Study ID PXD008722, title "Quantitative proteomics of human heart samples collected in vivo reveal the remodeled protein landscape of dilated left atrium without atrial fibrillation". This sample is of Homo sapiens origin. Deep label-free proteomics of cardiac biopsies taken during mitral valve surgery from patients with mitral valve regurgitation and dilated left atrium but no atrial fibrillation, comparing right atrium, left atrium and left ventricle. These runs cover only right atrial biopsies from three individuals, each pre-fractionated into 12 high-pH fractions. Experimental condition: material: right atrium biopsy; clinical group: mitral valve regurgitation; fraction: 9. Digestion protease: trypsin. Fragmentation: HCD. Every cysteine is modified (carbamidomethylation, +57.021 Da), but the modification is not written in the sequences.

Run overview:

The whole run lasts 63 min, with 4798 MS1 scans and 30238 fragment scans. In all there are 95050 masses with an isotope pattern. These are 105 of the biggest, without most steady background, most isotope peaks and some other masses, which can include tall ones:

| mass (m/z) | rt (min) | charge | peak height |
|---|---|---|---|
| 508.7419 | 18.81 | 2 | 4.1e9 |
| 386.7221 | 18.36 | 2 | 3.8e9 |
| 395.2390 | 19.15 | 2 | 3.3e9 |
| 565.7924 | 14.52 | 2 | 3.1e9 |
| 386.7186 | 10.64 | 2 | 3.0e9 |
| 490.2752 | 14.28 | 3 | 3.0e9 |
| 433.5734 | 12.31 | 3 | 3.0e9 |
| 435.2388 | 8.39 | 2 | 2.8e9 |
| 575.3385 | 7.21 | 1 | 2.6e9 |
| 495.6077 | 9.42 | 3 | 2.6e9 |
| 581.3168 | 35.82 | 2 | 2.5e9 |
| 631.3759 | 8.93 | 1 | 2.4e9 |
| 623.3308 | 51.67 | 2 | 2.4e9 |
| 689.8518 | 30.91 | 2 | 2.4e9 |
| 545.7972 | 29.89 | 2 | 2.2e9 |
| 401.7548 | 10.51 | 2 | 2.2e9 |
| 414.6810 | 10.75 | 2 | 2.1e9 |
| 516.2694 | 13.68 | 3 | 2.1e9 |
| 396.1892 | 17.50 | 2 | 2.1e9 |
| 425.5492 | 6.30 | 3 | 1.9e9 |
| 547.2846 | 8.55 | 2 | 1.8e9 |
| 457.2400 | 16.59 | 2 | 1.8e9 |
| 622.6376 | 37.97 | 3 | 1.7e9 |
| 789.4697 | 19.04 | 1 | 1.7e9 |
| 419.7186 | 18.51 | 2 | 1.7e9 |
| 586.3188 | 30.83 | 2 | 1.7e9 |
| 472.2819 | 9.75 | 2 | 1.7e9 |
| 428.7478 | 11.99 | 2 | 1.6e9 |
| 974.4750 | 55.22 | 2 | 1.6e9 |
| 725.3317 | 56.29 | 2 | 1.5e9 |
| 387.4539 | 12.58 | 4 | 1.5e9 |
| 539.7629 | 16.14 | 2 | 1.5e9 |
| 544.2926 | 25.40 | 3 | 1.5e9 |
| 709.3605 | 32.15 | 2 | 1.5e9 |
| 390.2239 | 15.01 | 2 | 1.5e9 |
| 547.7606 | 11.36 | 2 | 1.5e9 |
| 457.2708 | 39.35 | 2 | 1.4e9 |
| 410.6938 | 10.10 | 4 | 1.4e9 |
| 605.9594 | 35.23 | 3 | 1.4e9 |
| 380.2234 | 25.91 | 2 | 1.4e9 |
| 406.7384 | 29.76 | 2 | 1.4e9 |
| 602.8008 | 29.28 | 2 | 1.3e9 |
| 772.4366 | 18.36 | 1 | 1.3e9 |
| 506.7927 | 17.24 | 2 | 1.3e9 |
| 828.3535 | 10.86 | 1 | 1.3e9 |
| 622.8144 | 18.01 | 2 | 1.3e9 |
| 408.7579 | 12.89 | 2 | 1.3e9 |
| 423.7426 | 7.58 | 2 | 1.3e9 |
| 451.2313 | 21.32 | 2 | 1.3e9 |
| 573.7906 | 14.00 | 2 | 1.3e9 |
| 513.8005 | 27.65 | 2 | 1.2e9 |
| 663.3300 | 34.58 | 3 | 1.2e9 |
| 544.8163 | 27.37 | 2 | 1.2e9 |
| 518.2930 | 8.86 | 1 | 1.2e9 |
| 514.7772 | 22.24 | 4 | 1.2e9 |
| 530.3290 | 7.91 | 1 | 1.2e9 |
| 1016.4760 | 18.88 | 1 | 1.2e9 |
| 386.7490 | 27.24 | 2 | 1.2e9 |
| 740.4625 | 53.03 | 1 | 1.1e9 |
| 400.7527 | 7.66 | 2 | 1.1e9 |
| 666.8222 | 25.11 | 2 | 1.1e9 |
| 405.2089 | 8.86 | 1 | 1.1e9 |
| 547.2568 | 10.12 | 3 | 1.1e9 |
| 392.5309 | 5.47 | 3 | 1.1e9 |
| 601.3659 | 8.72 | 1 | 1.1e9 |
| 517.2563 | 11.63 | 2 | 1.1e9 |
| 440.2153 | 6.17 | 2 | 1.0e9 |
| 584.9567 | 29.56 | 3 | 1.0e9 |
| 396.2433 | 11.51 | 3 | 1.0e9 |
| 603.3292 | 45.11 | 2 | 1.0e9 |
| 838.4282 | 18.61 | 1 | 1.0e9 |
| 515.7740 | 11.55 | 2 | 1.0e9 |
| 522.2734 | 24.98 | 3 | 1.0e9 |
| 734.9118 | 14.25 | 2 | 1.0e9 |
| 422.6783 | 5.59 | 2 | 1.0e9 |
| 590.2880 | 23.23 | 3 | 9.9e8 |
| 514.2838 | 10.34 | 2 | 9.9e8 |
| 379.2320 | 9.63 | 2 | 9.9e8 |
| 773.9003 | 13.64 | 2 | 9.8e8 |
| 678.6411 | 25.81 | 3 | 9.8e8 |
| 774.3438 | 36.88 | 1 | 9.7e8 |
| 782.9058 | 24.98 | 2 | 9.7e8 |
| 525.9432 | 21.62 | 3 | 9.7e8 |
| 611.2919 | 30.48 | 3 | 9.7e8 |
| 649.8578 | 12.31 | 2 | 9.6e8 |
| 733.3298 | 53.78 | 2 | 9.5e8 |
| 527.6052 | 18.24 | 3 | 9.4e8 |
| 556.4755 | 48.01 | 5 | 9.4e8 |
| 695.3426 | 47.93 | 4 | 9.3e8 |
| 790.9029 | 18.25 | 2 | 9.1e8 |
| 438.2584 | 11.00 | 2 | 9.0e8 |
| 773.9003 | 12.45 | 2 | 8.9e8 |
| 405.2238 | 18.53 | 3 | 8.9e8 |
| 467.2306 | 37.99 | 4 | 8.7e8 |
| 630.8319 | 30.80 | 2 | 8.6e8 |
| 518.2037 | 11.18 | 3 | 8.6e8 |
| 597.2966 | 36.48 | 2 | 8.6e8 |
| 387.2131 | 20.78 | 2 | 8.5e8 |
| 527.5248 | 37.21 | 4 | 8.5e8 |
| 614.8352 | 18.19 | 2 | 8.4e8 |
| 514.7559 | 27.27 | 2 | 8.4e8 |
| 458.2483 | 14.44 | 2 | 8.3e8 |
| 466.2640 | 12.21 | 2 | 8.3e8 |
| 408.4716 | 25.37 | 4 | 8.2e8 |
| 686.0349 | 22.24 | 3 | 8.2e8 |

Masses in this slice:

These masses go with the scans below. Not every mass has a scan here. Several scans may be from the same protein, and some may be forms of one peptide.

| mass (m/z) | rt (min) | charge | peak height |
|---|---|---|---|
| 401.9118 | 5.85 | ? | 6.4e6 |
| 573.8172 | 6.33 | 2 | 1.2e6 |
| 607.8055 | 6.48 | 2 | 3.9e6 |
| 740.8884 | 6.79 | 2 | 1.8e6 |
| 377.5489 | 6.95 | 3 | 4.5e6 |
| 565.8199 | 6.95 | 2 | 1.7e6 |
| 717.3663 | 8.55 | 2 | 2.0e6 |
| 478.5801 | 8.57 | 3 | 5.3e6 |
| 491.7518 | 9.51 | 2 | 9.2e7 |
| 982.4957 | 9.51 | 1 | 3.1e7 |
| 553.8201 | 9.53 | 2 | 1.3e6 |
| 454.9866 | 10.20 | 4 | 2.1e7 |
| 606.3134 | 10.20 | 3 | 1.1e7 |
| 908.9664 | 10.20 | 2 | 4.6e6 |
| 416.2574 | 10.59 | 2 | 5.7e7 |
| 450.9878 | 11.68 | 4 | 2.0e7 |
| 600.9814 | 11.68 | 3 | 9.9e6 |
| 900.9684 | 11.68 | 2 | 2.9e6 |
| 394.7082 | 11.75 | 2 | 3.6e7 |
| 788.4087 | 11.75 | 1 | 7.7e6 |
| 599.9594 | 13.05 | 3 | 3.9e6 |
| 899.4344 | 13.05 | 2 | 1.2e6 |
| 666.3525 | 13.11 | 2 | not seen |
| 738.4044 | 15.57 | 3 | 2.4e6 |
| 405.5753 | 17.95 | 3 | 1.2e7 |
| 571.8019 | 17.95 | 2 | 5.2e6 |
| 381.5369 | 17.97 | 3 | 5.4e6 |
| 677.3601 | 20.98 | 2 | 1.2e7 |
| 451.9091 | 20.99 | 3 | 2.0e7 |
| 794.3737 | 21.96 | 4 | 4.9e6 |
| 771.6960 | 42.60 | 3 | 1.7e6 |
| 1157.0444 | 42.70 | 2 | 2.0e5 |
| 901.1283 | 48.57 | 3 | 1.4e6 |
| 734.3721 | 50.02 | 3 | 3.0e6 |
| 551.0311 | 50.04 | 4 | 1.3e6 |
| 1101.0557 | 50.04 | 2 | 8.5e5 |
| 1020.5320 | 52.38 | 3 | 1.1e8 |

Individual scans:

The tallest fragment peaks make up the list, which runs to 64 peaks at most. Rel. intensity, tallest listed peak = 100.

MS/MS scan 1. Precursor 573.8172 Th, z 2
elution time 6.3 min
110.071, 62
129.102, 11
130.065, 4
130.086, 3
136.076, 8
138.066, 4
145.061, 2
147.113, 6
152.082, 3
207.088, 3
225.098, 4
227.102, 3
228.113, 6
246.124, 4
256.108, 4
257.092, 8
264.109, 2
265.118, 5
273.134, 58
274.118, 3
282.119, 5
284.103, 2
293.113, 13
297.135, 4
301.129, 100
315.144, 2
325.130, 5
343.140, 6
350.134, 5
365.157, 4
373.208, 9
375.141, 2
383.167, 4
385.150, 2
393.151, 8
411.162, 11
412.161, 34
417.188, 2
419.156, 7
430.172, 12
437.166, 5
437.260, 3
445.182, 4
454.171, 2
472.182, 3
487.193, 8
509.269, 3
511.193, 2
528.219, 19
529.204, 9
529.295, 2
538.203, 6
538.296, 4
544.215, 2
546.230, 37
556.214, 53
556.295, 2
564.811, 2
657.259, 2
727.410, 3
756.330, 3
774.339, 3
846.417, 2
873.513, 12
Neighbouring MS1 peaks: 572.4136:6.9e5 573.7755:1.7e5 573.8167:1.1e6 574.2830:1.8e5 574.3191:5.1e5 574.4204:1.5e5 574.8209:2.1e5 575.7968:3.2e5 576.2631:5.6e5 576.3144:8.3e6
Best candidate: AW(+15.99)GGKKENLK (25%); else anything else (75%)
Fragment annotation: y_1-H2O (129.102) | y_1-NH3 (130.086) | y_1 (147.113) | a_2 (246.124) | b_2-H2O (256.108) | b_2 (274.118) | y_8(2+) (437.260) | y_9-H2O(2+) (529.295) | y_9(2+) (538.296) | prec-H2O(2+) (564.811) | y_8 (873.513)

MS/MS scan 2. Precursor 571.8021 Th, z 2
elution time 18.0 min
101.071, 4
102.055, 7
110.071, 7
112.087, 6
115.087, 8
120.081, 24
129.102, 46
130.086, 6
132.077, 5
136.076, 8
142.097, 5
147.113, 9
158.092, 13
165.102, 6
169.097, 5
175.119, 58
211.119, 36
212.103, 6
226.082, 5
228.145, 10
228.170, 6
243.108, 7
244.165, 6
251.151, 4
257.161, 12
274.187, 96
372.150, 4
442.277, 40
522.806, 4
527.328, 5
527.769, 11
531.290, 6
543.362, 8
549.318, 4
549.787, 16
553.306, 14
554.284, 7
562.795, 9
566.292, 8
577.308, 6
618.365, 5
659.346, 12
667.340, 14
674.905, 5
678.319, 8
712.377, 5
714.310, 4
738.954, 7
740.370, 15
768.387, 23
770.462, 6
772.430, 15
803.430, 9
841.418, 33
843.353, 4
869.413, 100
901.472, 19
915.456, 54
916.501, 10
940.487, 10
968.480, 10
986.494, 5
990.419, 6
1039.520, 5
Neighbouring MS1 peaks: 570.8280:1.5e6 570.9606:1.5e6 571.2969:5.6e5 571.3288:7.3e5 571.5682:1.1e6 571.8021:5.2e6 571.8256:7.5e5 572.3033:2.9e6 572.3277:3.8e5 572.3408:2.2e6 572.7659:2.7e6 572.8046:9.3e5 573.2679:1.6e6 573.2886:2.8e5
Best candidate: ARFTTYEVR (99%)
Fragment annotation: imm(E) (102.055) | imm(R-NH3) (112.087) | imm(F) (120.081) | imm(Y) (136.076) | y_1-NH3 (158.092) | y_1 (175.119) | b_2-NH3 (211.119) | b_2 (228.145) | y_2-NH3 (257.161) | y_2 (274.187) | y_8-NH3(2+) (527.769) | prec-H2O(2+) (562.795) | y_4 (566.292) | b_5 (577.308) | y_5 (667.340) | a_6 (712.377) | b_6 (740.370) | y_6 (768.387) | a_7 (841.418) | b_7 (869.413) | y_7 (915.456) | a_8 (940.487) | b_8 (968.480)

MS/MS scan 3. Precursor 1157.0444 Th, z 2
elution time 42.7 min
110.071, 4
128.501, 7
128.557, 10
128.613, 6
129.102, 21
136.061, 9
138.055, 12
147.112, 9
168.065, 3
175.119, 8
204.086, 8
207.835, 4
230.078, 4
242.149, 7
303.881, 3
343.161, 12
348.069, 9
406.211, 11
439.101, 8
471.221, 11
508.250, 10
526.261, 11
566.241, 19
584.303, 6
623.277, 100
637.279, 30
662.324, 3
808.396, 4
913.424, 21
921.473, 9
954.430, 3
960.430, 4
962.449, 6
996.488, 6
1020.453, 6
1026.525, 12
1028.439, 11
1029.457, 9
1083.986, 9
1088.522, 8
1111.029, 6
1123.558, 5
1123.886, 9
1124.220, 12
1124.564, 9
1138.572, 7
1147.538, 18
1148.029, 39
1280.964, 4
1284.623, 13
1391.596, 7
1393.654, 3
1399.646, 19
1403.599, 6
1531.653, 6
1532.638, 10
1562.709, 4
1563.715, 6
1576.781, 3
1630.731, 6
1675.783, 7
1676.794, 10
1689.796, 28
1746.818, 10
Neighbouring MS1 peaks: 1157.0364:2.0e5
Best candidate: RYSTN(+0.98)GKITFDDYIACCVK via the M+1 peak (90%)
Fragment annotation: y_1-H2O (129.102) | y_1 (147.112) | y_3 (406.211) | b_4 (508.250) | y_4 (566.241) | b_5 (623.277) | y_5 (637.279) | b_7 (808.396) | y_7 (913.424) | b_8 (921.473) | prec-H2O(2+) (1147.538) | prec-NH3(2+) (1148.029) | b_11 (1284.623) | y_11 (1391.596) | b_12 (1399.646) | b_13 (1562.709) | b_13 isotope (1563.715) | b_14 (1675.783) | b_14 isotope (1676.794) | y_14 (1689.796) | b_15 (1746.818)

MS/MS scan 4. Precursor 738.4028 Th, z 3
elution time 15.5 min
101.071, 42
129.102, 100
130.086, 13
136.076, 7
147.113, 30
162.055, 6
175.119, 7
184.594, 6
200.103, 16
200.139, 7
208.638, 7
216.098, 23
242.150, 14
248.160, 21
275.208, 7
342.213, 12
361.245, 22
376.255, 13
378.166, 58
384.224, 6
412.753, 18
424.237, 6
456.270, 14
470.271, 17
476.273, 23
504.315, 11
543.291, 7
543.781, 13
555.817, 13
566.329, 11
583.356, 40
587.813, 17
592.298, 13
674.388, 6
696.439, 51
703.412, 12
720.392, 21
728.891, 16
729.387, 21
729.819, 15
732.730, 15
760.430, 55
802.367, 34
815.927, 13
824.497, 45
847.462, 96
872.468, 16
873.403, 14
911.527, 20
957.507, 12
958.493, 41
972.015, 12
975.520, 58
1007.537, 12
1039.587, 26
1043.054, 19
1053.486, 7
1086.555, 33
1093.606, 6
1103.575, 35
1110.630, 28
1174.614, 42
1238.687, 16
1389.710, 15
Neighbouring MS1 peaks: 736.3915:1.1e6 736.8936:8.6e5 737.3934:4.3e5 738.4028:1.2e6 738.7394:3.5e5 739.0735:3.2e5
Best candidate: KAAAQLLQSQAQQSGAQQTKK (99%)
Fragment annotation: imm(Q) (101.071) | y_1-H2O (129.102) | y_1-NH3 (130.086) | y_1 (147.113) | internal-AQ (200.103) | b_2 (200.139) | internal-QS (216.098) | internal-QL (242.150) | y_2 (275.208) | b_4 (342.213) | y_3 (376.255) | internal-AAQL (384.224) | b_8(2+) (412.753) | y_8(2+) (424.237) | b_9(2+) (456.270) | b_5 (470.271) | y_4 (504.315) | y_10-H2O(2+) (543.291) | y_10-NH3(2+) (543.781) | b_11(2+) (555.817) | b_6-NH3 (566.329) | b_6 (583.356) | y_11(2+) (587.813) | b_7 (696.439) | y_6 (703.412) | prec-NH3(3+) (732.730) | y_7 (760.430) | y_15(2+) (815.927) | b_8 (824.497) | y_8 (847.462) | y_16(2+) (872.468) | b_9 (911.527) | y_9-H2O (957.507) | y_9-NH3 (958.493) | y_18(2+) (972.015) | y_9 (975.520) | y_19(2+) (1007.537) | b_10 (1039.587) | y_20(2+) (1043.054) | y_10-NH3 (1086.555) | b_11-NH3 (1093.606) | y_10 (1103.575) | b_11 (1110.630) | y_11 (1174.614) | b_12 (1238.687) | y_13 (1389.710)

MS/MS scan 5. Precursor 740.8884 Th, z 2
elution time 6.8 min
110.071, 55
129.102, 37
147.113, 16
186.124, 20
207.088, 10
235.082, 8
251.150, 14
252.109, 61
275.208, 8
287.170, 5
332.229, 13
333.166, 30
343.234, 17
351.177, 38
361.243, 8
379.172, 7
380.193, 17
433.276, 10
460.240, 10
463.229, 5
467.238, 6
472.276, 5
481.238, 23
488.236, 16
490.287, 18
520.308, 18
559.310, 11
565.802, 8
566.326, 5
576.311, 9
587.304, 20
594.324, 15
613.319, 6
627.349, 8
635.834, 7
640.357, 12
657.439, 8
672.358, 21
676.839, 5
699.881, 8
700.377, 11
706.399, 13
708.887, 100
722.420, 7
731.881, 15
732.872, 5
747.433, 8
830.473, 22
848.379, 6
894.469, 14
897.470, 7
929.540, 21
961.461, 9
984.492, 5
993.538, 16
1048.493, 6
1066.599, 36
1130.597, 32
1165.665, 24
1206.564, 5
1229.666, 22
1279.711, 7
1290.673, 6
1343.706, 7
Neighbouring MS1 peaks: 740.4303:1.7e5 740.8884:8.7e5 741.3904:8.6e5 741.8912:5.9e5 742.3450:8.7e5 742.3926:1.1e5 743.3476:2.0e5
Best candidate: HNVHVM(+15.99)NISTGKK (99%)
Fragment annotation: imm(H) (110.071) | y_1-H2O (129.102) | y_1 (147.113) | internal-GK (186.124) | b_2-NH3 (235.082) | b_2 (252.109) | y_2 (275.208) | internal-TGK (287.170) | y_3 (332.229) | b_3-H2O (333.166) | b_3 (351.177) | y_4 (433.276) | a_4 (460.240) | b_8(2+) (481.238) | b_4 (488.236) | y_5 (520.308) | a_5 (559.310) | y_10(2+) (565.802) | b_5 (587.304) | y_12-CH4SO(2+) (640.357) | y_12(2+) (672.358) | prec-CH4SO(2+) (708.887) | prec-H2O(2+) (731.881) | y_7 (747.433) | y_8-CH4SO (830.473) | b_7 (848.379) | y_8 (894.469) | b_8-CH4SO (897.470) | y_9-CH4SO (929.540) | b_8 (961.461) | y_9 (993.538) | b_9 (1048.493) | y_10-CH4SO (1066.599) | y_10 (1130.597) | y_11-CH4SO (1165.665) | b_11 (1206.564) | y_11 (1229.666) | y_12-CH4SO (1279.711) | y_12 (1343.706)

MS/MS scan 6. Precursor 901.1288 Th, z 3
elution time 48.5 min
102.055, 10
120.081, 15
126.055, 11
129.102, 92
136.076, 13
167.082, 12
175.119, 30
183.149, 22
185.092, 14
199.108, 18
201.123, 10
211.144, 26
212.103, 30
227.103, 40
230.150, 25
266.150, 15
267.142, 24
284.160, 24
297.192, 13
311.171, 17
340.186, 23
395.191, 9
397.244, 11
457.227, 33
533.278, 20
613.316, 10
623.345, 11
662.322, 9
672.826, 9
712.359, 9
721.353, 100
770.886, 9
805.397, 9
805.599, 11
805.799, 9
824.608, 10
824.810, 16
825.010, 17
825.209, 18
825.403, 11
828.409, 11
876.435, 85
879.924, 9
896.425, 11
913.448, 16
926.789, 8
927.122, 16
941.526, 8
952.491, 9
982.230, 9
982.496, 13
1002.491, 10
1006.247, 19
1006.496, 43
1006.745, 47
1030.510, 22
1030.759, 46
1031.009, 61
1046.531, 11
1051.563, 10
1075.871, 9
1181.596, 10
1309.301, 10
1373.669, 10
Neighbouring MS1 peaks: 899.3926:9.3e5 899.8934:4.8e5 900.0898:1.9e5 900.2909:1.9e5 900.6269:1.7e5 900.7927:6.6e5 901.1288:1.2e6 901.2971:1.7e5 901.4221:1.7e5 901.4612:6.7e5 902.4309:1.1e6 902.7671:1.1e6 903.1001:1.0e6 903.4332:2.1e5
Best candidate: IPEPESPAKPNVPTASTAPPADSRDR via the M+1 peak (90%)
Fragment annotation: imm(E) (102.055) | y_1 (175.119) | a_2 (183.149) | b_2 (211.144) | internal-APP (266.150) | y_4(2+) (267.142) | internal-PAK (297.192) | internal-PNV (311.171) | b_3 (340.186) | y_8(2+) (457.227) | y_4 (533.278) | y_13(2+) (672.826) | y_14(2+) (721.353) | y_15(2+) (770.886) | y_17(2+) (876.435) | y_8-NH3 (896.425) | y_8 (913.448)

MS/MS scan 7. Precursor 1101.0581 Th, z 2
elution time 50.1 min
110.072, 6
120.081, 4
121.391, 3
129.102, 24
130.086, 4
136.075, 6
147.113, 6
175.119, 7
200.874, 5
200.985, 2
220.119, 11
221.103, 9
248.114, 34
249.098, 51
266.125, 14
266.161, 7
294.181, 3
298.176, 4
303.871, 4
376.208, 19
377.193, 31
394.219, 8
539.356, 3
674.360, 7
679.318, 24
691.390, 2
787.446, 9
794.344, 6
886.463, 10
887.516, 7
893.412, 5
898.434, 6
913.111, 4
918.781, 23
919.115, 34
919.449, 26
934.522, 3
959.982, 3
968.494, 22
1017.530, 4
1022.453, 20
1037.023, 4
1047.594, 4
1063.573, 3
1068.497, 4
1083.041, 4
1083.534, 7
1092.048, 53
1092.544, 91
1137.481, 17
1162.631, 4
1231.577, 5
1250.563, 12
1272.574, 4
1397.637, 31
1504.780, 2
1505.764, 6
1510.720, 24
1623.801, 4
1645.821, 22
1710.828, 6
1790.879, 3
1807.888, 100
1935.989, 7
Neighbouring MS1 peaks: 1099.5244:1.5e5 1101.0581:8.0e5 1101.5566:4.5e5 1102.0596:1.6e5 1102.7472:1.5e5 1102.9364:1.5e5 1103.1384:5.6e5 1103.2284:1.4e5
Best candidate: QHKPSIIFIDEVDSLCGSR (99%)
Fragment annotation: imm(H) (110.072) | imm(F) (120.081) | y_1 (175.119) | b_2-H2O (248.114) | b_2-NH3 (249.098) | b_2 (266.125) | internal-HK (266.161) | internal-PSI (298.176) | b_3-H2O (376.208) | b_3-NH3 (377.193) | b_3 (394.219) | b_6-NH3 (674.360) | y_6 (679.318) | b_6 (691.390) | b_7-NH3 (787.446) | y_7 (794.344) | y_8 (893.412) | y_17-NH3(2+) (959.982) | y_17(2+) (968.494) | y_9 (1022.453) | y_18(2+) (1037.023) | b_9-NH3 (1047.594) | prec-H2O(2+) (1092.048) | prec-NH3(2+) (1092.544) | y_10 (1137.481) | b_10-NH3 (1162.631) | y_11 (1250.563) | y_12 (1397.637) | b_13-H2O (1504.780) | b_13-NH3 (1505.764) | y_13 (1510.720) | y_14 (1623.801) | y_15 (1710.828) | y_16 (1807.888) | y_17 (1935.989)

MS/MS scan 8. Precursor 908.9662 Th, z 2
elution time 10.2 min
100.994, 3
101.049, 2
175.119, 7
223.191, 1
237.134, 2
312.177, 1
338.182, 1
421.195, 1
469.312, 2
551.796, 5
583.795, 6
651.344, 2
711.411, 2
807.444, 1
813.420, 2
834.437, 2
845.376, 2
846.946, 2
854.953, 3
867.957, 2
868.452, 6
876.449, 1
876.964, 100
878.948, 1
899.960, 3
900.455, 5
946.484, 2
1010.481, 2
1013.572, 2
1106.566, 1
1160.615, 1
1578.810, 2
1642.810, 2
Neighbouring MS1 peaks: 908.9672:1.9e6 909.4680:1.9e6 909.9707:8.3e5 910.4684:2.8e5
Best candidate: VHTVVDRPQQPM(+15.99)THR (99%)
Fragment annotation: y_1 (175.119) | b_2 (237.134) | y_2 (312.177) | b_3 (338.182) | y_9-CH4SO(2+) (551.796) | y_9(2+) (583.795) | b_6 (651.344) | b_7 (807.444) | prec-CH4SO(2+) (876.964) | prec-H2O(2+) (899.960) | prec-NH3(2+) (900.455) | y_8-CH4SO (946.484) | y_8 (1010.481) | b_10 (1160.615) | b_14-CH4SO (1578.810) | b_14 (1642.810)

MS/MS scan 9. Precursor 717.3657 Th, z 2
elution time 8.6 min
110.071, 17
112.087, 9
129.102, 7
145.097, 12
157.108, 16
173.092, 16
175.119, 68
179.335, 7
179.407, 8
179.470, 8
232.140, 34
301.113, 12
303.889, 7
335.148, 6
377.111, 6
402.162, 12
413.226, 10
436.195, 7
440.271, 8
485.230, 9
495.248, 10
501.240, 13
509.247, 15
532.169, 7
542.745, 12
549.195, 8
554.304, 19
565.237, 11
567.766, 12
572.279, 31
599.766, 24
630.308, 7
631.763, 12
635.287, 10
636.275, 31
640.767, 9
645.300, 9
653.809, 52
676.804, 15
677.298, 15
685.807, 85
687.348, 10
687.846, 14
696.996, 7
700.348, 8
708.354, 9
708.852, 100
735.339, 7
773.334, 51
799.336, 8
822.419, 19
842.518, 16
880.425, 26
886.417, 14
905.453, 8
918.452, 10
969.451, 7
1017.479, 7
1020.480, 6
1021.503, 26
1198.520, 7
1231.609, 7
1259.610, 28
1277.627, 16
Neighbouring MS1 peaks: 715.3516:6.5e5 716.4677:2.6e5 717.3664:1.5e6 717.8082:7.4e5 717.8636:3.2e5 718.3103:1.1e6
Best candidate: RQQPGPSEHIER (90%)
Fragment annotation: imm(H) (110.071) | imm(R-NH3) (112.087) | y_1-H2O (157.108) | y_1 (175.119) | b_3 (413.226) | b_9(2+) (509.247) | y_4 (554.304) | b_11(2+) (630.308) | prec-H2O(2+) (708.354) | prec-NH3(2+) (708.852) | b_8 (880.425) | b_9 (1017.479) | y_9 (1021.503) | a_11 (1231.609) | b_11 (1259.610) | y_11 (1277.627)
Probable second peptide in the scan: TANDM(+15.99)IHAENM(+15.99)R/2 at m/z 717.81, with b_2 (173.092) | b_4 (402.162) | y_3 (436.195) | b_5 (549.195) | y_4 (565.237) | y_5 (636.275) | y_6 (773.334) | b_7 (799.336) | y_7 (886.417)

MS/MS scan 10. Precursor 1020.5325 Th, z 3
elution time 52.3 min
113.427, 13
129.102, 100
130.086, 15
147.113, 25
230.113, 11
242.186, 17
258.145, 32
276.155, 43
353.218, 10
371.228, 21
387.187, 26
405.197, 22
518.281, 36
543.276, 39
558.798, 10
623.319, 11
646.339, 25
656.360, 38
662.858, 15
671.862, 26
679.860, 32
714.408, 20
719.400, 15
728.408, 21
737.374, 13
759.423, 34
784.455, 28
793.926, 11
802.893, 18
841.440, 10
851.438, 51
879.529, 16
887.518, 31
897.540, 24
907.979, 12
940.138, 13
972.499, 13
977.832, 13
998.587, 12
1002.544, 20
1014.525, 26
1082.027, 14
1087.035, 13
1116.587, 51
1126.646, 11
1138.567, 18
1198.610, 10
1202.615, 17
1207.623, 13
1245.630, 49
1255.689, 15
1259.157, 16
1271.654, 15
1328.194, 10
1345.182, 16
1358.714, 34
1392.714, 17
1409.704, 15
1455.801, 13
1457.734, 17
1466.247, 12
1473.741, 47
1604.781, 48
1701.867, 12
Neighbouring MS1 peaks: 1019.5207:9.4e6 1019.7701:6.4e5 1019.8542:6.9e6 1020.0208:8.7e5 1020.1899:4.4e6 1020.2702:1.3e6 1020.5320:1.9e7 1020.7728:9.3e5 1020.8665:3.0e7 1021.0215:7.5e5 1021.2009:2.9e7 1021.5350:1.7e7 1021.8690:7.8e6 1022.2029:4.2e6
Best candidate: not identified

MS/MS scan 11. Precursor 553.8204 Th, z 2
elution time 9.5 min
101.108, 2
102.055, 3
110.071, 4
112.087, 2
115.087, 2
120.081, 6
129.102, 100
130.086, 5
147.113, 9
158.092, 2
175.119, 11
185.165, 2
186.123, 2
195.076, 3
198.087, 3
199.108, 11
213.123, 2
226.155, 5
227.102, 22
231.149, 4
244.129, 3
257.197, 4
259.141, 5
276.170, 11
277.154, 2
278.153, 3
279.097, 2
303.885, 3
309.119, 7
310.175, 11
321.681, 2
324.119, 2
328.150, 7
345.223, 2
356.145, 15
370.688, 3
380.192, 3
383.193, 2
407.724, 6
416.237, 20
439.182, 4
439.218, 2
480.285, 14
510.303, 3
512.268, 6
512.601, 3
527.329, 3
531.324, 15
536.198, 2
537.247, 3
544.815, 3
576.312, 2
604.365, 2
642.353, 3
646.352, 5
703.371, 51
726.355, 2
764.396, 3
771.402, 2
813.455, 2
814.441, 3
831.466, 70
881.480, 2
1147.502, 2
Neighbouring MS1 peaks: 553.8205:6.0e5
Best candidate: FKKGDSVGLR (99%)
Fragment annotation: imm(K) (101.108) | imm(R-NH3) (112.087) | imm(F) (120.081) | y_1-NH3 (158.092) | y_1 (175.119) | internal-KG (186.123) | internal-SVG (244.129) | internal-KK (257.197) | b_2-NH3 (259.141) | b_2 (276.170) | y_3 (345.223) | y_8-NH3(2+) (407.724) | y_8(2+) (416.237) | y_9(2+) (480.285) | y_5 (531.324) | prec-H2O(2+) (544.815) | b_5 (576.312) | y_6 (646.352) | y_7 (703.371) | y_8-H2O (813.455) | y_8-NH3 (814.441) | y_8 (831.466)

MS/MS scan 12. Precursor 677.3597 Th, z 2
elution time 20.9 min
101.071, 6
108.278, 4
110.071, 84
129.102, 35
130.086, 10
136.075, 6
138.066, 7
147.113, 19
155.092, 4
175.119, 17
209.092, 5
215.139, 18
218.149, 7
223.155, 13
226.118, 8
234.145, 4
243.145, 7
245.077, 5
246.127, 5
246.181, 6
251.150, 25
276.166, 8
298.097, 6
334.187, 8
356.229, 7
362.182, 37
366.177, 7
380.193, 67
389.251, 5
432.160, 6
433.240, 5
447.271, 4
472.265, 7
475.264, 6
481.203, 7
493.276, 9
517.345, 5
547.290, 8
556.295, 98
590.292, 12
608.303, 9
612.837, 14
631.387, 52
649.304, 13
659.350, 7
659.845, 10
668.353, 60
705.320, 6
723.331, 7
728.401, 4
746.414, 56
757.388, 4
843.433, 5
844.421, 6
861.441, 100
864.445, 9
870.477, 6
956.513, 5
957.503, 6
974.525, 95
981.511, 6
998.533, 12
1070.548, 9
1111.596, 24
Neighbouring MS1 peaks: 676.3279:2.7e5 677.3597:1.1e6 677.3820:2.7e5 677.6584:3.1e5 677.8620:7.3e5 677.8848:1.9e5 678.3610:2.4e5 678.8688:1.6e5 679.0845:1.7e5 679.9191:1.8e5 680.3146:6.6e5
Best candidate: ELHLDN(+0.98)NKLTR (99%)
Fragment annotation: imm(H) (110.071) | y_1 (175.119) | a_2 (215.139) | internal-LH-CO (223.155) | internal-NK (243.145) | internal-LH (251.150) | y_2 (276.166) | internal-NKL (356.229) | b_3-H2O (362.182) | internal-HLD (366.177) | b_3 (380.193) | y_3 (389.251) | b_4-H2O (475.264) | internal-HLDN(+0.98) (481.203) | b_4 (493.276) | y_4 (517.345) | y_9-H2O(2+) (547.290) | y_9(2+) (556.295) | b_5 (608.303) | y_10(2+) (612.837) | y_5 (631.387) | prec-H2O(2+) (668.353) | b_6-H2O (705.320) | b_6 (723.331) | y_6-H2O (728.401) | y_6 (746.414) | y_7-H2O (843.433) | y_7-NH3 (844.421) | y_7 (861.441) | y_8-H2O (956.513) | y_8-NH3 (957.503) | y_8 (974.525)

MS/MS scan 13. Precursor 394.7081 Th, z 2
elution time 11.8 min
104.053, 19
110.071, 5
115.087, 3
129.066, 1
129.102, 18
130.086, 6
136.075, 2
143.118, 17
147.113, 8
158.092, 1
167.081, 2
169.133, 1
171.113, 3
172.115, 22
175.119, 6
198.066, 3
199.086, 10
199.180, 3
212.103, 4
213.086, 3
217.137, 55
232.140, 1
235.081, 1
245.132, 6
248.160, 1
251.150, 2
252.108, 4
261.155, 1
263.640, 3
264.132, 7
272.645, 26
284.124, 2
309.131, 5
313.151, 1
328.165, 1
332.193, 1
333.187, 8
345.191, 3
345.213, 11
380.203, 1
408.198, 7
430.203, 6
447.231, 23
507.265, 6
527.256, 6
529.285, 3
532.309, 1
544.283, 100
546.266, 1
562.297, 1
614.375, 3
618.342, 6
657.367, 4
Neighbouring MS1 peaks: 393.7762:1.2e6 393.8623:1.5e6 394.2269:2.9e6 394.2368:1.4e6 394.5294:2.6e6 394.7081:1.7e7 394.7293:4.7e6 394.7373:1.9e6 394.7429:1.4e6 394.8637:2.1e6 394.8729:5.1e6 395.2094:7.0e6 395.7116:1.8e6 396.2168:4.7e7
Best candidate: MLPNTGR (99%)
Fragment annotation: imm(M) (104.053) | y_1-NH3 (158.092) | y_1 (175.119) | internal-PN (212.103) | a_2 (217.137) | y_2 (232.140) | b_2 (245.132) | y_5-H2O(2+) (263.640) | y_5-NH3(2+) (264.132) | y_5(2+) (272.645) | internal-PNT (313.151) | y_3 (333.187) | y_4-NH3 (430.203) | y_4 (447.231) | y_5-NH3 (527.256) | y_5 (544.283) | y_6 (657.367)

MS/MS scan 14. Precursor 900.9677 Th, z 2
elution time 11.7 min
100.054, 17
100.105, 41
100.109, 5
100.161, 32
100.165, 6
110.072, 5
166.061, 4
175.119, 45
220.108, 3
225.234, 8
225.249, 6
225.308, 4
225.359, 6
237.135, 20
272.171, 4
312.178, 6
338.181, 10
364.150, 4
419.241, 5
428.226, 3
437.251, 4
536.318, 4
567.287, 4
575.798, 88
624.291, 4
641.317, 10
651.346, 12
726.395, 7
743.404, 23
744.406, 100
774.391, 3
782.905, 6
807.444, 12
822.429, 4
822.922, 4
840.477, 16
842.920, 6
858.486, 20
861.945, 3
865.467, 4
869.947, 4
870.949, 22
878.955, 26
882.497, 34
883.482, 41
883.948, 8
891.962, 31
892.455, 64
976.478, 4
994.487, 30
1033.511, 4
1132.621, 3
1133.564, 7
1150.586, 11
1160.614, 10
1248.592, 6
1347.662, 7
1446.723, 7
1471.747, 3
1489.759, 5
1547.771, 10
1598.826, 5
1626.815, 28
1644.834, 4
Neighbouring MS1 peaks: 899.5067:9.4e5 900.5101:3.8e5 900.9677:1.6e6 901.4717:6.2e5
Compared with scan 8, this peptide measures about 16.00 Da lighter. The peaks in common include scan 8's b_2, b_3, b_6, b_7, b_10, y_1 and y_2. Shifted by that mass, divided by the ion's charge: that scan's b_14 to 1626.815, y_8 to 994.487, y_9(2+) to 575.798.
Best candidate: VHTVVDRPQQPMTHR (99%)
Fragment annotation: imm(H) (110.072) | y_1 (175.119) | b_2 (237.135) | y_2 (312.178) | b_3 (338.181) | b_4-H2O (419.241) | b_4 (437.251) | b_5 (536.318) | y_9-NH3(2+) (567.287) | y_9(2+) (575.798) | y_5-NH3 (624.291) | y_5 (641.317) | b_6 (651.346) | y_13-NH3(2+) (774.391) | y_13(2+) (782.905) | b_7 (807.444) | y_14-NH3(2+) (842.920) | prec-H2O(2+) (891.962) | prec-NH3(2+) (892.455) | y_8-H2O (976.478) | y_8 (994.487) | a_10 (1132.621) | y_9-NH3 (1133.564) | y_9 (1150.586) | b_10 (1160.614) | y_10-NH3 (1248.592) | y_11-NH3 (1347.662) | y_12-NH3 (1446.723) | b_13-H2O (1471.747) | b_13 (1489.759) | y_13-NH3 (1547.771) | a_14 (1598.826) | b_14 (1626.815)

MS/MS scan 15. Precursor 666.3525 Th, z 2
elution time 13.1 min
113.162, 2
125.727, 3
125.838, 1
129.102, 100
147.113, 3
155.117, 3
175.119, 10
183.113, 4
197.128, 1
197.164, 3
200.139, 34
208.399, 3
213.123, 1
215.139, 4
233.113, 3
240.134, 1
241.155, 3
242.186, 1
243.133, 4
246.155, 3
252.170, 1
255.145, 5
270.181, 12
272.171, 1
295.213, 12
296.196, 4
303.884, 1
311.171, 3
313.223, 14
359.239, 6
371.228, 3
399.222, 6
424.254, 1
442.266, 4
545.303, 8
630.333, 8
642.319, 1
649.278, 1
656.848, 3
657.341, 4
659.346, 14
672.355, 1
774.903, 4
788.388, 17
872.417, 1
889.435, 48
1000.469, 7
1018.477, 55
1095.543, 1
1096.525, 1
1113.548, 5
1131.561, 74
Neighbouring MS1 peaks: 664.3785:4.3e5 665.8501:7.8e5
Best candidate: unidentified

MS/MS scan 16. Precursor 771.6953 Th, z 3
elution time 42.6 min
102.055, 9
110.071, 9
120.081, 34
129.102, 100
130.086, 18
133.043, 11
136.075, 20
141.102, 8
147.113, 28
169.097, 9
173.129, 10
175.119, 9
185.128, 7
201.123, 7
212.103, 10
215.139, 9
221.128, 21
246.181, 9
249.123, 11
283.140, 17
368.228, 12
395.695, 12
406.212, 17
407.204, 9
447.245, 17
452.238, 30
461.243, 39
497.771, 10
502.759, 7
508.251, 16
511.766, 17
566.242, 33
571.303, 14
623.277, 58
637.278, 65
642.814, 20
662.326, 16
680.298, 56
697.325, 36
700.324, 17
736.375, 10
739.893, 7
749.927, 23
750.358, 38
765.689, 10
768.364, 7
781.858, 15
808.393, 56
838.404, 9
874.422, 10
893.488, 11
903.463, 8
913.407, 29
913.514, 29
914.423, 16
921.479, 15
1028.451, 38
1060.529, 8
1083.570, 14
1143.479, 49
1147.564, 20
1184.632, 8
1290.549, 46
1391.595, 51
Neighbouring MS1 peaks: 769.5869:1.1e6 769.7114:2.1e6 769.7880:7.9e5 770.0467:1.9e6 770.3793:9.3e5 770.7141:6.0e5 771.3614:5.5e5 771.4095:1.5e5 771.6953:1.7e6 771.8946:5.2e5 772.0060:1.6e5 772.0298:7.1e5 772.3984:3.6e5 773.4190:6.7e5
Best candidate: RYSTN(+0.98)GKITFDDYIACCVK via the M+1 peak (90%)
Fragment annotation: imm(F) (120.081) | y_1-H2O (129.102) | y_1-NH3 (130.086) | imm(C(cam)) (133.043) | imm(Y) (136.075) | y_1 (147.113) | internal-IA (185.128) | internal-IT (215.139) | internal-TF-CO (221.128) | y_2 (246.181) | internal-TF (249.123) | b_7-H2O(2+) (395.695) | y_3 (406.212) | b_3 (407.204) | b_8-H2O(2+) (452.238) | b_8(2+) (461.243) | b_9-H2O(2+) (502.759) | b_4 (508.251) | b_9(2+) (511.766) | y_4 (566.242) | b_5 (623.277) | y_5 (637.278) | b_11(2+) (642.814) | b_6 (680.298) | b_12(2+) (700.324) | y_6 (750.358) | prec-NH3(3+) (765.689) | b_13(2+) (781.858) | b_7 (808.393) | b_14(2+) (838.404) | a_8 (893.488) | b_8-H2O (903.463) | b_8 (921.479) | y_8 (1028.451) | y_9 (1143.479) | y_10 (1290.549) | y_11 (1391.595)

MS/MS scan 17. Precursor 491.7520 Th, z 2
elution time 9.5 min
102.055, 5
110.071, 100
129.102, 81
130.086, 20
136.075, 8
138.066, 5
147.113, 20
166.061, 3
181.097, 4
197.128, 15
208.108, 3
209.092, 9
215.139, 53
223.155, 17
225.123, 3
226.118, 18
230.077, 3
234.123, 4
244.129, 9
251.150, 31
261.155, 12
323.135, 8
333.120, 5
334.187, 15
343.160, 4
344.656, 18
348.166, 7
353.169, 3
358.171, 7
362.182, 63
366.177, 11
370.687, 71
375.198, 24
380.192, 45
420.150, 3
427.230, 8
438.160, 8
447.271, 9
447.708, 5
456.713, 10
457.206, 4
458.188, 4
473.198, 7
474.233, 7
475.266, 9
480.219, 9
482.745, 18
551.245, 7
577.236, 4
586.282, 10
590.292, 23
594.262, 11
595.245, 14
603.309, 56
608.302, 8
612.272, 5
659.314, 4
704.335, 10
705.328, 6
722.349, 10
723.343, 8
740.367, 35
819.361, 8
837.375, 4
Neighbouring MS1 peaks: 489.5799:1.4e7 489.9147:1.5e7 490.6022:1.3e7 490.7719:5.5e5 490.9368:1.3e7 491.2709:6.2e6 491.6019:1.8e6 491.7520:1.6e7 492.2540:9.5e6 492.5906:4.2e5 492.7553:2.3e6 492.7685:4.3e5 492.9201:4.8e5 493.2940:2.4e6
Compared with scan 12, the neutral mass is about 371.22 Da lighter. The peaks in common include that scan's b_3 and b_5. Moved by the same mass, divided by the ion's charge: scan 12's y_6 to 375.198 (y_3 here), y_8 to 603.309 (y_5 here), y_9(2+) to 370.687 (y_6(2+) here), y_10(2+) to 427.230 (y_7(2+) here).
Best candidate: ELHLDNNK (99%)
Fragment annotation: a_1 (102.055) | imm(H) (110.071) | y_1-H2O (129.102) | y_1-NH3 (130.086) | y_1 (147.113) | a_2 (215.139) | internal-LH-CO (223.155) | b_2-H2O (225.123) | internal-DN (230.077) | y_2-NH3 (244.129) | internal-LH (251.150) | y_2 (261.155) | internal-LDN (343.160) | y_3-NH3 (358.171) | b_3-H2O (362.182) | internal-HLD (366.177) | y_6(2+) (370.687) | y_3 (375.198) | b_3 (380.192) | y_7(2+) (427.230) | internal-LDNN (457.206) | y_4-NH3 (473.198) | b_4-H2O (475.266) | internal-HLDN (480.219) | prec-H2O(2+) (482.745) | y_5-NH3 (586.282) | b_5-H2O (590.292) | y_5 (603.309) | b_5 (608.302) | b_6-H2O (704.335) | b_6 (722.349) | y_6-NH3 (723.343) | y_6 (740.367) | b_7-NH3 (819.361)

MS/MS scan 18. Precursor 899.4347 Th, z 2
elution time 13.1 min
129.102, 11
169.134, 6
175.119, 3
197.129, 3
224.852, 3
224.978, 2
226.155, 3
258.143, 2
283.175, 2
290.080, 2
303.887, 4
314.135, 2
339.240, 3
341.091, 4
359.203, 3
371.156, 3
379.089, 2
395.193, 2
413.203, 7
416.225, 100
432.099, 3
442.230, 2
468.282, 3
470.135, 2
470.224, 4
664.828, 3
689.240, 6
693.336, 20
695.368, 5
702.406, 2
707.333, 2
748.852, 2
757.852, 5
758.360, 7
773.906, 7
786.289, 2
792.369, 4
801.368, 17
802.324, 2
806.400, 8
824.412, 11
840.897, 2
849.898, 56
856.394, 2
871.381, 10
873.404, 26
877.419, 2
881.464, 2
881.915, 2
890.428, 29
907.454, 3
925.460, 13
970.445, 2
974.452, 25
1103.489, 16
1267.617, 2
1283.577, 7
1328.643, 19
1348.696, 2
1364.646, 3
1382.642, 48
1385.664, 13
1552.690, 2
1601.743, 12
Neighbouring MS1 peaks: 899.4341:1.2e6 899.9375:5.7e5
Best candidate: VPSEGPKETPSSAN(+0.98)GPSR (99%)
Fragment annotation: a_2 (169.134) | y_1 (175.119) | b_2 (197.129) | internal-PK (226.155) | internal-KE (258.143) | internal-GPK (283.175) | internal-PSE (314.135) | y_3 (359.203) | internal-PSEG (371.156) | b_4-H2O (395.193) | b_4 (413.203) | y_4 (416.225) | a_5 (442.230) | b_5 (470.224) | y_13(2+) (664.828) | y_14(2+) (693.336) | b_7 (695.368) | y_15-H2O(2+) (748.852) | y_15(2+) (757.852) | y_15(2+) isotope (758.360) | y_16-H2O(2+) (792.369) | y_16(2+) (801.368) | b_8-H2O (806.400) | b_8 (824.412) | y_17-H2O(2+) (840.897) | y_17(2+) (849.898) | y_9 (873.404) | prec-H2O(2+) (890.428) | b_9-H2O (907.454) | b_9 (925.460) | y_10 (974.452) | y_11 (1103.489) | b_13 (1267.617) | y_13 (1328.643) | b_14-H2O (1364.646) | b_14 (1382.642) | y_14 (1385.664) | y_16 (1601.743)

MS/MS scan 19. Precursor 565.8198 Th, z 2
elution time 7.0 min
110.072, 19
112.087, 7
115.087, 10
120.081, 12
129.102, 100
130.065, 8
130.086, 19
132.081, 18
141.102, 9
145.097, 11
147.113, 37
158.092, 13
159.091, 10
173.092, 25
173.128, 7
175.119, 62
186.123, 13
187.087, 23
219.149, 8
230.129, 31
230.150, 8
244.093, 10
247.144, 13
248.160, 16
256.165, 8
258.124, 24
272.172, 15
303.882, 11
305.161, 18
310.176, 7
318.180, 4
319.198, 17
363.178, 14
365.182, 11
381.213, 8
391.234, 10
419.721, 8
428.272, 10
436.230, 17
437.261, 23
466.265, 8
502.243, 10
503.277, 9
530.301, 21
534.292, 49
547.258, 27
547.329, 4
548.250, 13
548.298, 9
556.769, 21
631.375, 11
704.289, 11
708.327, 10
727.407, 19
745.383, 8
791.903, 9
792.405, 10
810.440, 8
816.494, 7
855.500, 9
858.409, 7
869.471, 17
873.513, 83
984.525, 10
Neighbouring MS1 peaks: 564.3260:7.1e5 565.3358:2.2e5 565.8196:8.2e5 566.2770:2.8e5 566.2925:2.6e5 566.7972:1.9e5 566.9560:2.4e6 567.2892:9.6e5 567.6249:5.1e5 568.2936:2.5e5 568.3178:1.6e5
Best candidate: AWGGKKENLK (99%)
Fragment annotation: y_1-H2O (129.102) | y_1-NH3 (130.086) | y_1 (147.113) | imm(W) (159.091) | a_2 (230.129) | b_2 (258.124) | y_8(2+) (437.261) | y_4 (503.277) | y_9(2+) (530.301) | y_5 (631.375) | y_7 (816.494) | y_8-H2O (855.500) | y_8 (873.513) | b_9 (984.525)

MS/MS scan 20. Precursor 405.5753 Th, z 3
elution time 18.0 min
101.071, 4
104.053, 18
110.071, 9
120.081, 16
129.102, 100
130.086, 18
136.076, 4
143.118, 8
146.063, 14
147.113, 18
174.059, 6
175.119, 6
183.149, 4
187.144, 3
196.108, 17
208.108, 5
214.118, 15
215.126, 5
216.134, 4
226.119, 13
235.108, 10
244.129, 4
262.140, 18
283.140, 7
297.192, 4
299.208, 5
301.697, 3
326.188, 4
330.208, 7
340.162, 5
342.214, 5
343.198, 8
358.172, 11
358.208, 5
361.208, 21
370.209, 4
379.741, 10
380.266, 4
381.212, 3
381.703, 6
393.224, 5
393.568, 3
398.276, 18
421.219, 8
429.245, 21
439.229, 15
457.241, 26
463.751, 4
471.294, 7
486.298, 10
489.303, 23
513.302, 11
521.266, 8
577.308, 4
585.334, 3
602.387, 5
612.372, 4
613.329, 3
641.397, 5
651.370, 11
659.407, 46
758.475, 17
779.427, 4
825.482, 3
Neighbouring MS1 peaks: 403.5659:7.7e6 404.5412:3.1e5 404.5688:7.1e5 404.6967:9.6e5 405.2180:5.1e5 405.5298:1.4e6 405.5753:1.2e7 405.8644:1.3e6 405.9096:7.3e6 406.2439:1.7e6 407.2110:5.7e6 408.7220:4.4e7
Best candidate: (+27.99)-SKGGVVGIKVDK (90%)
Fragment annotation: y_1-H2O (129.102) | y_1-NH3 (130.086) | y_1 (147.113) | internal-GGV (214.118) | a_2 (216.134) | b_2-H2O (226.119) | b_2 (244.129) | y_2 (262.140) | b_3-H2O (283.140) | internal-GIK (299.208) | y_5(2+) (301.697) | y_6(2+) (330.208) | b_4-H2O (340.162) | internal-KGGV (342.214) | y_3-H2O (343.198) | b_4 (358.172) | y_3 (361.208) | y_7(2+) (379.741) | internal-VGIK (398.276) | a_5 (429.245) | b_5-H2O (439.229) | b_5 (457.241) | y_4-H2O (471.294) | y_10(2+) (486.298) | y_4 (489.303) | a_7 (585.334) | y_5 (602.387) | b_7 (613.329) | y_6-H2O (641.397) | y_6 (659.407) | y_7 (758.475)

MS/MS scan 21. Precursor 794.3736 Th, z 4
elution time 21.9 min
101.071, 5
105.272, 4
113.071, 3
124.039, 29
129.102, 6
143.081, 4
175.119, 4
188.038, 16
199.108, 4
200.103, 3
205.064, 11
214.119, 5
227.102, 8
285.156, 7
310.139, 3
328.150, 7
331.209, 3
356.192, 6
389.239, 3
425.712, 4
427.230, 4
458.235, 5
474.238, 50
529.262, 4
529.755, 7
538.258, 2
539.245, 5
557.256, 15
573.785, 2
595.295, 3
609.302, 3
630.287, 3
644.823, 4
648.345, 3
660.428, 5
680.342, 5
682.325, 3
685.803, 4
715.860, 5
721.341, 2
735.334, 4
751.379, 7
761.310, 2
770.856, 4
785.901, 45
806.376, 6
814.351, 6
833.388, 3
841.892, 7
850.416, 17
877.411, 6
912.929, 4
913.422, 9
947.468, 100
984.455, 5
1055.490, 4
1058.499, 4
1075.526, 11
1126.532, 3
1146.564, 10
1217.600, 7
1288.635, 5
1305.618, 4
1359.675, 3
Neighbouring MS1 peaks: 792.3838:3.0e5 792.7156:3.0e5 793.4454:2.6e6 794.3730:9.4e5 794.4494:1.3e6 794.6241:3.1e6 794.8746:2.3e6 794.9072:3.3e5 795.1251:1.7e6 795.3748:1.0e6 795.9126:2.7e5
Best candidate: GM(+15.99)PETTQPDKQCGQVAAAAAAQPPASHGPER (99%)
Fragment annotation: imm(Q) (101.071) | internal-AA (143.081) | y_1 (175.119) | internal-PE-CO (199.108) | internal-AQ (200.103) | b_2 (205.064) | internal-AAA (214.119) | internal-PE (227.102) | internal-GQV (285.156) | internal-PET-H2O (310.139) | internal-PET (328.150) | internal-GQVA (356.192) | y_8(2+) (425.712) | y_4 (458.235) | y_9(2+) (474.238) | y_10-H2O(2+) (529.262) | y_10-NH3(2+) (529.755) | internal-PETTQ (557.256) | y_11(2+) (573.785) | y_5 (595.295) | y_12(2+) (609.302) | y_13(2+) (644.823) | y_14(2+) (680.342) | y_6 (682.325) | y_15(2+) (715.860) | y_16(2+) (751.379) | b_7 (761.310) | y_8-NH3 (833.388) | y_8 (850.416) | y_9 (947.468) | y_10-NH3 (1058.499) | y_10 (1075.526) | y_11 (1146.564) | y_12 (1217.600) | y_13 (1288.635) | y_14 (1359.675)

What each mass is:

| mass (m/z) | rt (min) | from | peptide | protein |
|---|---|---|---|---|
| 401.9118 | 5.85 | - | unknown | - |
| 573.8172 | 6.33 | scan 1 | AW(+15.99)GGKKENLK (only a guess) | ALDOA, if the peptide is right |
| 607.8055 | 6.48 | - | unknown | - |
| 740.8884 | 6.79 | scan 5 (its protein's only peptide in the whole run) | HNVHVM(+15.99)NISTGKK | WDR13 (rests on one peptide) |
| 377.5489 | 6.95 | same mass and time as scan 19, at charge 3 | AWGGKKENLK | ALDOA |
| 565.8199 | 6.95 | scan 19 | AWGGKKENLK | ALDOA |
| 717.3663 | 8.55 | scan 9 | RQQPGPSEHIER | VASP |
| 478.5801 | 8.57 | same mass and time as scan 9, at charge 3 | RQQPGPSEHIER | VASP |
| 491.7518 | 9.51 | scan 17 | ELHLDNNK | DCN (or a close relative) |
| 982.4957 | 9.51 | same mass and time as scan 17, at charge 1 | ELHLDNNK | DCN (or a close relative) |
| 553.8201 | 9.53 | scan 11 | FKKGDSVGLR | TJP2 |
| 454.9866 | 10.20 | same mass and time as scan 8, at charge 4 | VHTVVDRPQQPM(+15.99)THR | BAG3 |
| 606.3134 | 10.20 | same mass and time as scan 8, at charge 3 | VHTVVDRPQQPM(+15.99)THR | BAG3 |
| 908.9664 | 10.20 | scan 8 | VHTVVDRPQQPM(+15.99)THR | BAG3 |
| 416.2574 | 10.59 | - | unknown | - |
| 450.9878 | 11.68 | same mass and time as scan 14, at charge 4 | VHTVVDRPQQPMTHR | BAG3 |
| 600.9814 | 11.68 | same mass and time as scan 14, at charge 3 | VHTVVDRPQQPMTHR | BAG3 |
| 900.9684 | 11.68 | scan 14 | VHTVVDRPQQPMTHR | BAG3 |
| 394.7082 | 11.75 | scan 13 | MLPNTGR | HSDL2 |
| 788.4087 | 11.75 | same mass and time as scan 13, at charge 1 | MLPNTGR | HSDL2 |
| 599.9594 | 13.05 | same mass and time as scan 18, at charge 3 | VPSEGPKETPSSAN(+0.98)GPSR | BAG3 |
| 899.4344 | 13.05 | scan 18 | VPSEGPKETPSSAN(+0.98)GPSR | BAG3 |
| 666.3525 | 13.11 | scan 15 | unknown | - |
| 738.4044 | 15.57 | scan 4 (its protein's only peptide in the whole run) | KAAAQLLQSQAQQSGAQQTKK | SEPTIN11 (rests on one peptide) |
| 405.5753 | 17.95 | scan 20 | (+27.99)-SKGGVVGIKVDK | ALDOA |
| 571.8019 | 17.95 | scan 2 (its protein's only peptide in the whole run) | ARFTTYEVR | SNX12 (rests on one peptide) |
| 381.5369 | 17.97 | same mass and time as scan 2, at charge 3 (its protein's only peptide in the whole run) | ARFTTYEVR | SNX12 (rests on one peptide) |
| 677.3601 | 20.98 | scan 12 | ELHLDN(+0.98)NKLTR | DCN |
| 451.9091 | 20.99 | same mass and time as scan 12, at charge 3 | ELHLDN(+0.98)NKLTR | DCN |
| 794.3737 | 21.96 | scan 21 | GM(+15.99)PETTQPDKQCGQVAAAAAAQPPASHGPER | BAG3 |
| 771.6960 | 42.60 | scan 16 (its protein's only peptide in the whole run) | RYSTN(+0.98)GKITFDDYIACCVK via the M+1 peak | SRI (rests on one peptide) |
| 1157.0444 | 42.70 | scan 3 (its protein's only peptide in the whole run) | RYSTN(+0.98)GKITFDDYIACCVK via the M+1 peak | SRI (rests on one peptide) |
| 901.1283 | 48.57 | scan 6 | IPEPESPAKPNVPTASTAPPADSRDR via the M+1 peak | PPP1R12C |
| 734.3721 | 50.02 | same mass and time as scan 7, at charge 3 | QHKPSIIFIDEVDSLCGSR | VPS4A |
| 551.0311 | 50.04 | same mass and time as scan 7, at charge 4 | QHKPSIIFIDEVDSLCGSR | VPS4A |
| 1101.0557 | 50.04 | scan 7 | QHKPSIIFIDEVDSLCGSR | VPS4A |
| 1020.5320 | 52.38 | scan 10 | unknown | - |

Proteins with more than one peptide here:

- Scans 8, 14, 18 and 21: 3 peptides of BAG family molecular chaperone regulator 3 (BAG3, O95817). These scans cover residues 54-71, 140-170 and 295-309 of its 575 residues.
- Scans 12 and 17: 2 peptides of Decorin (DCN, P07585). These scans cover residues 273-283 of its 359 residues. 1 of the peptides could also come from a close relative.
- Scans 19 and 20: 2 peptides of Fructose-bisphosphate aldolase A (ALDOA, P04075). These scans cover residues 100-111 and 313-322 of its 364 residues. Scan 1 may belong here too.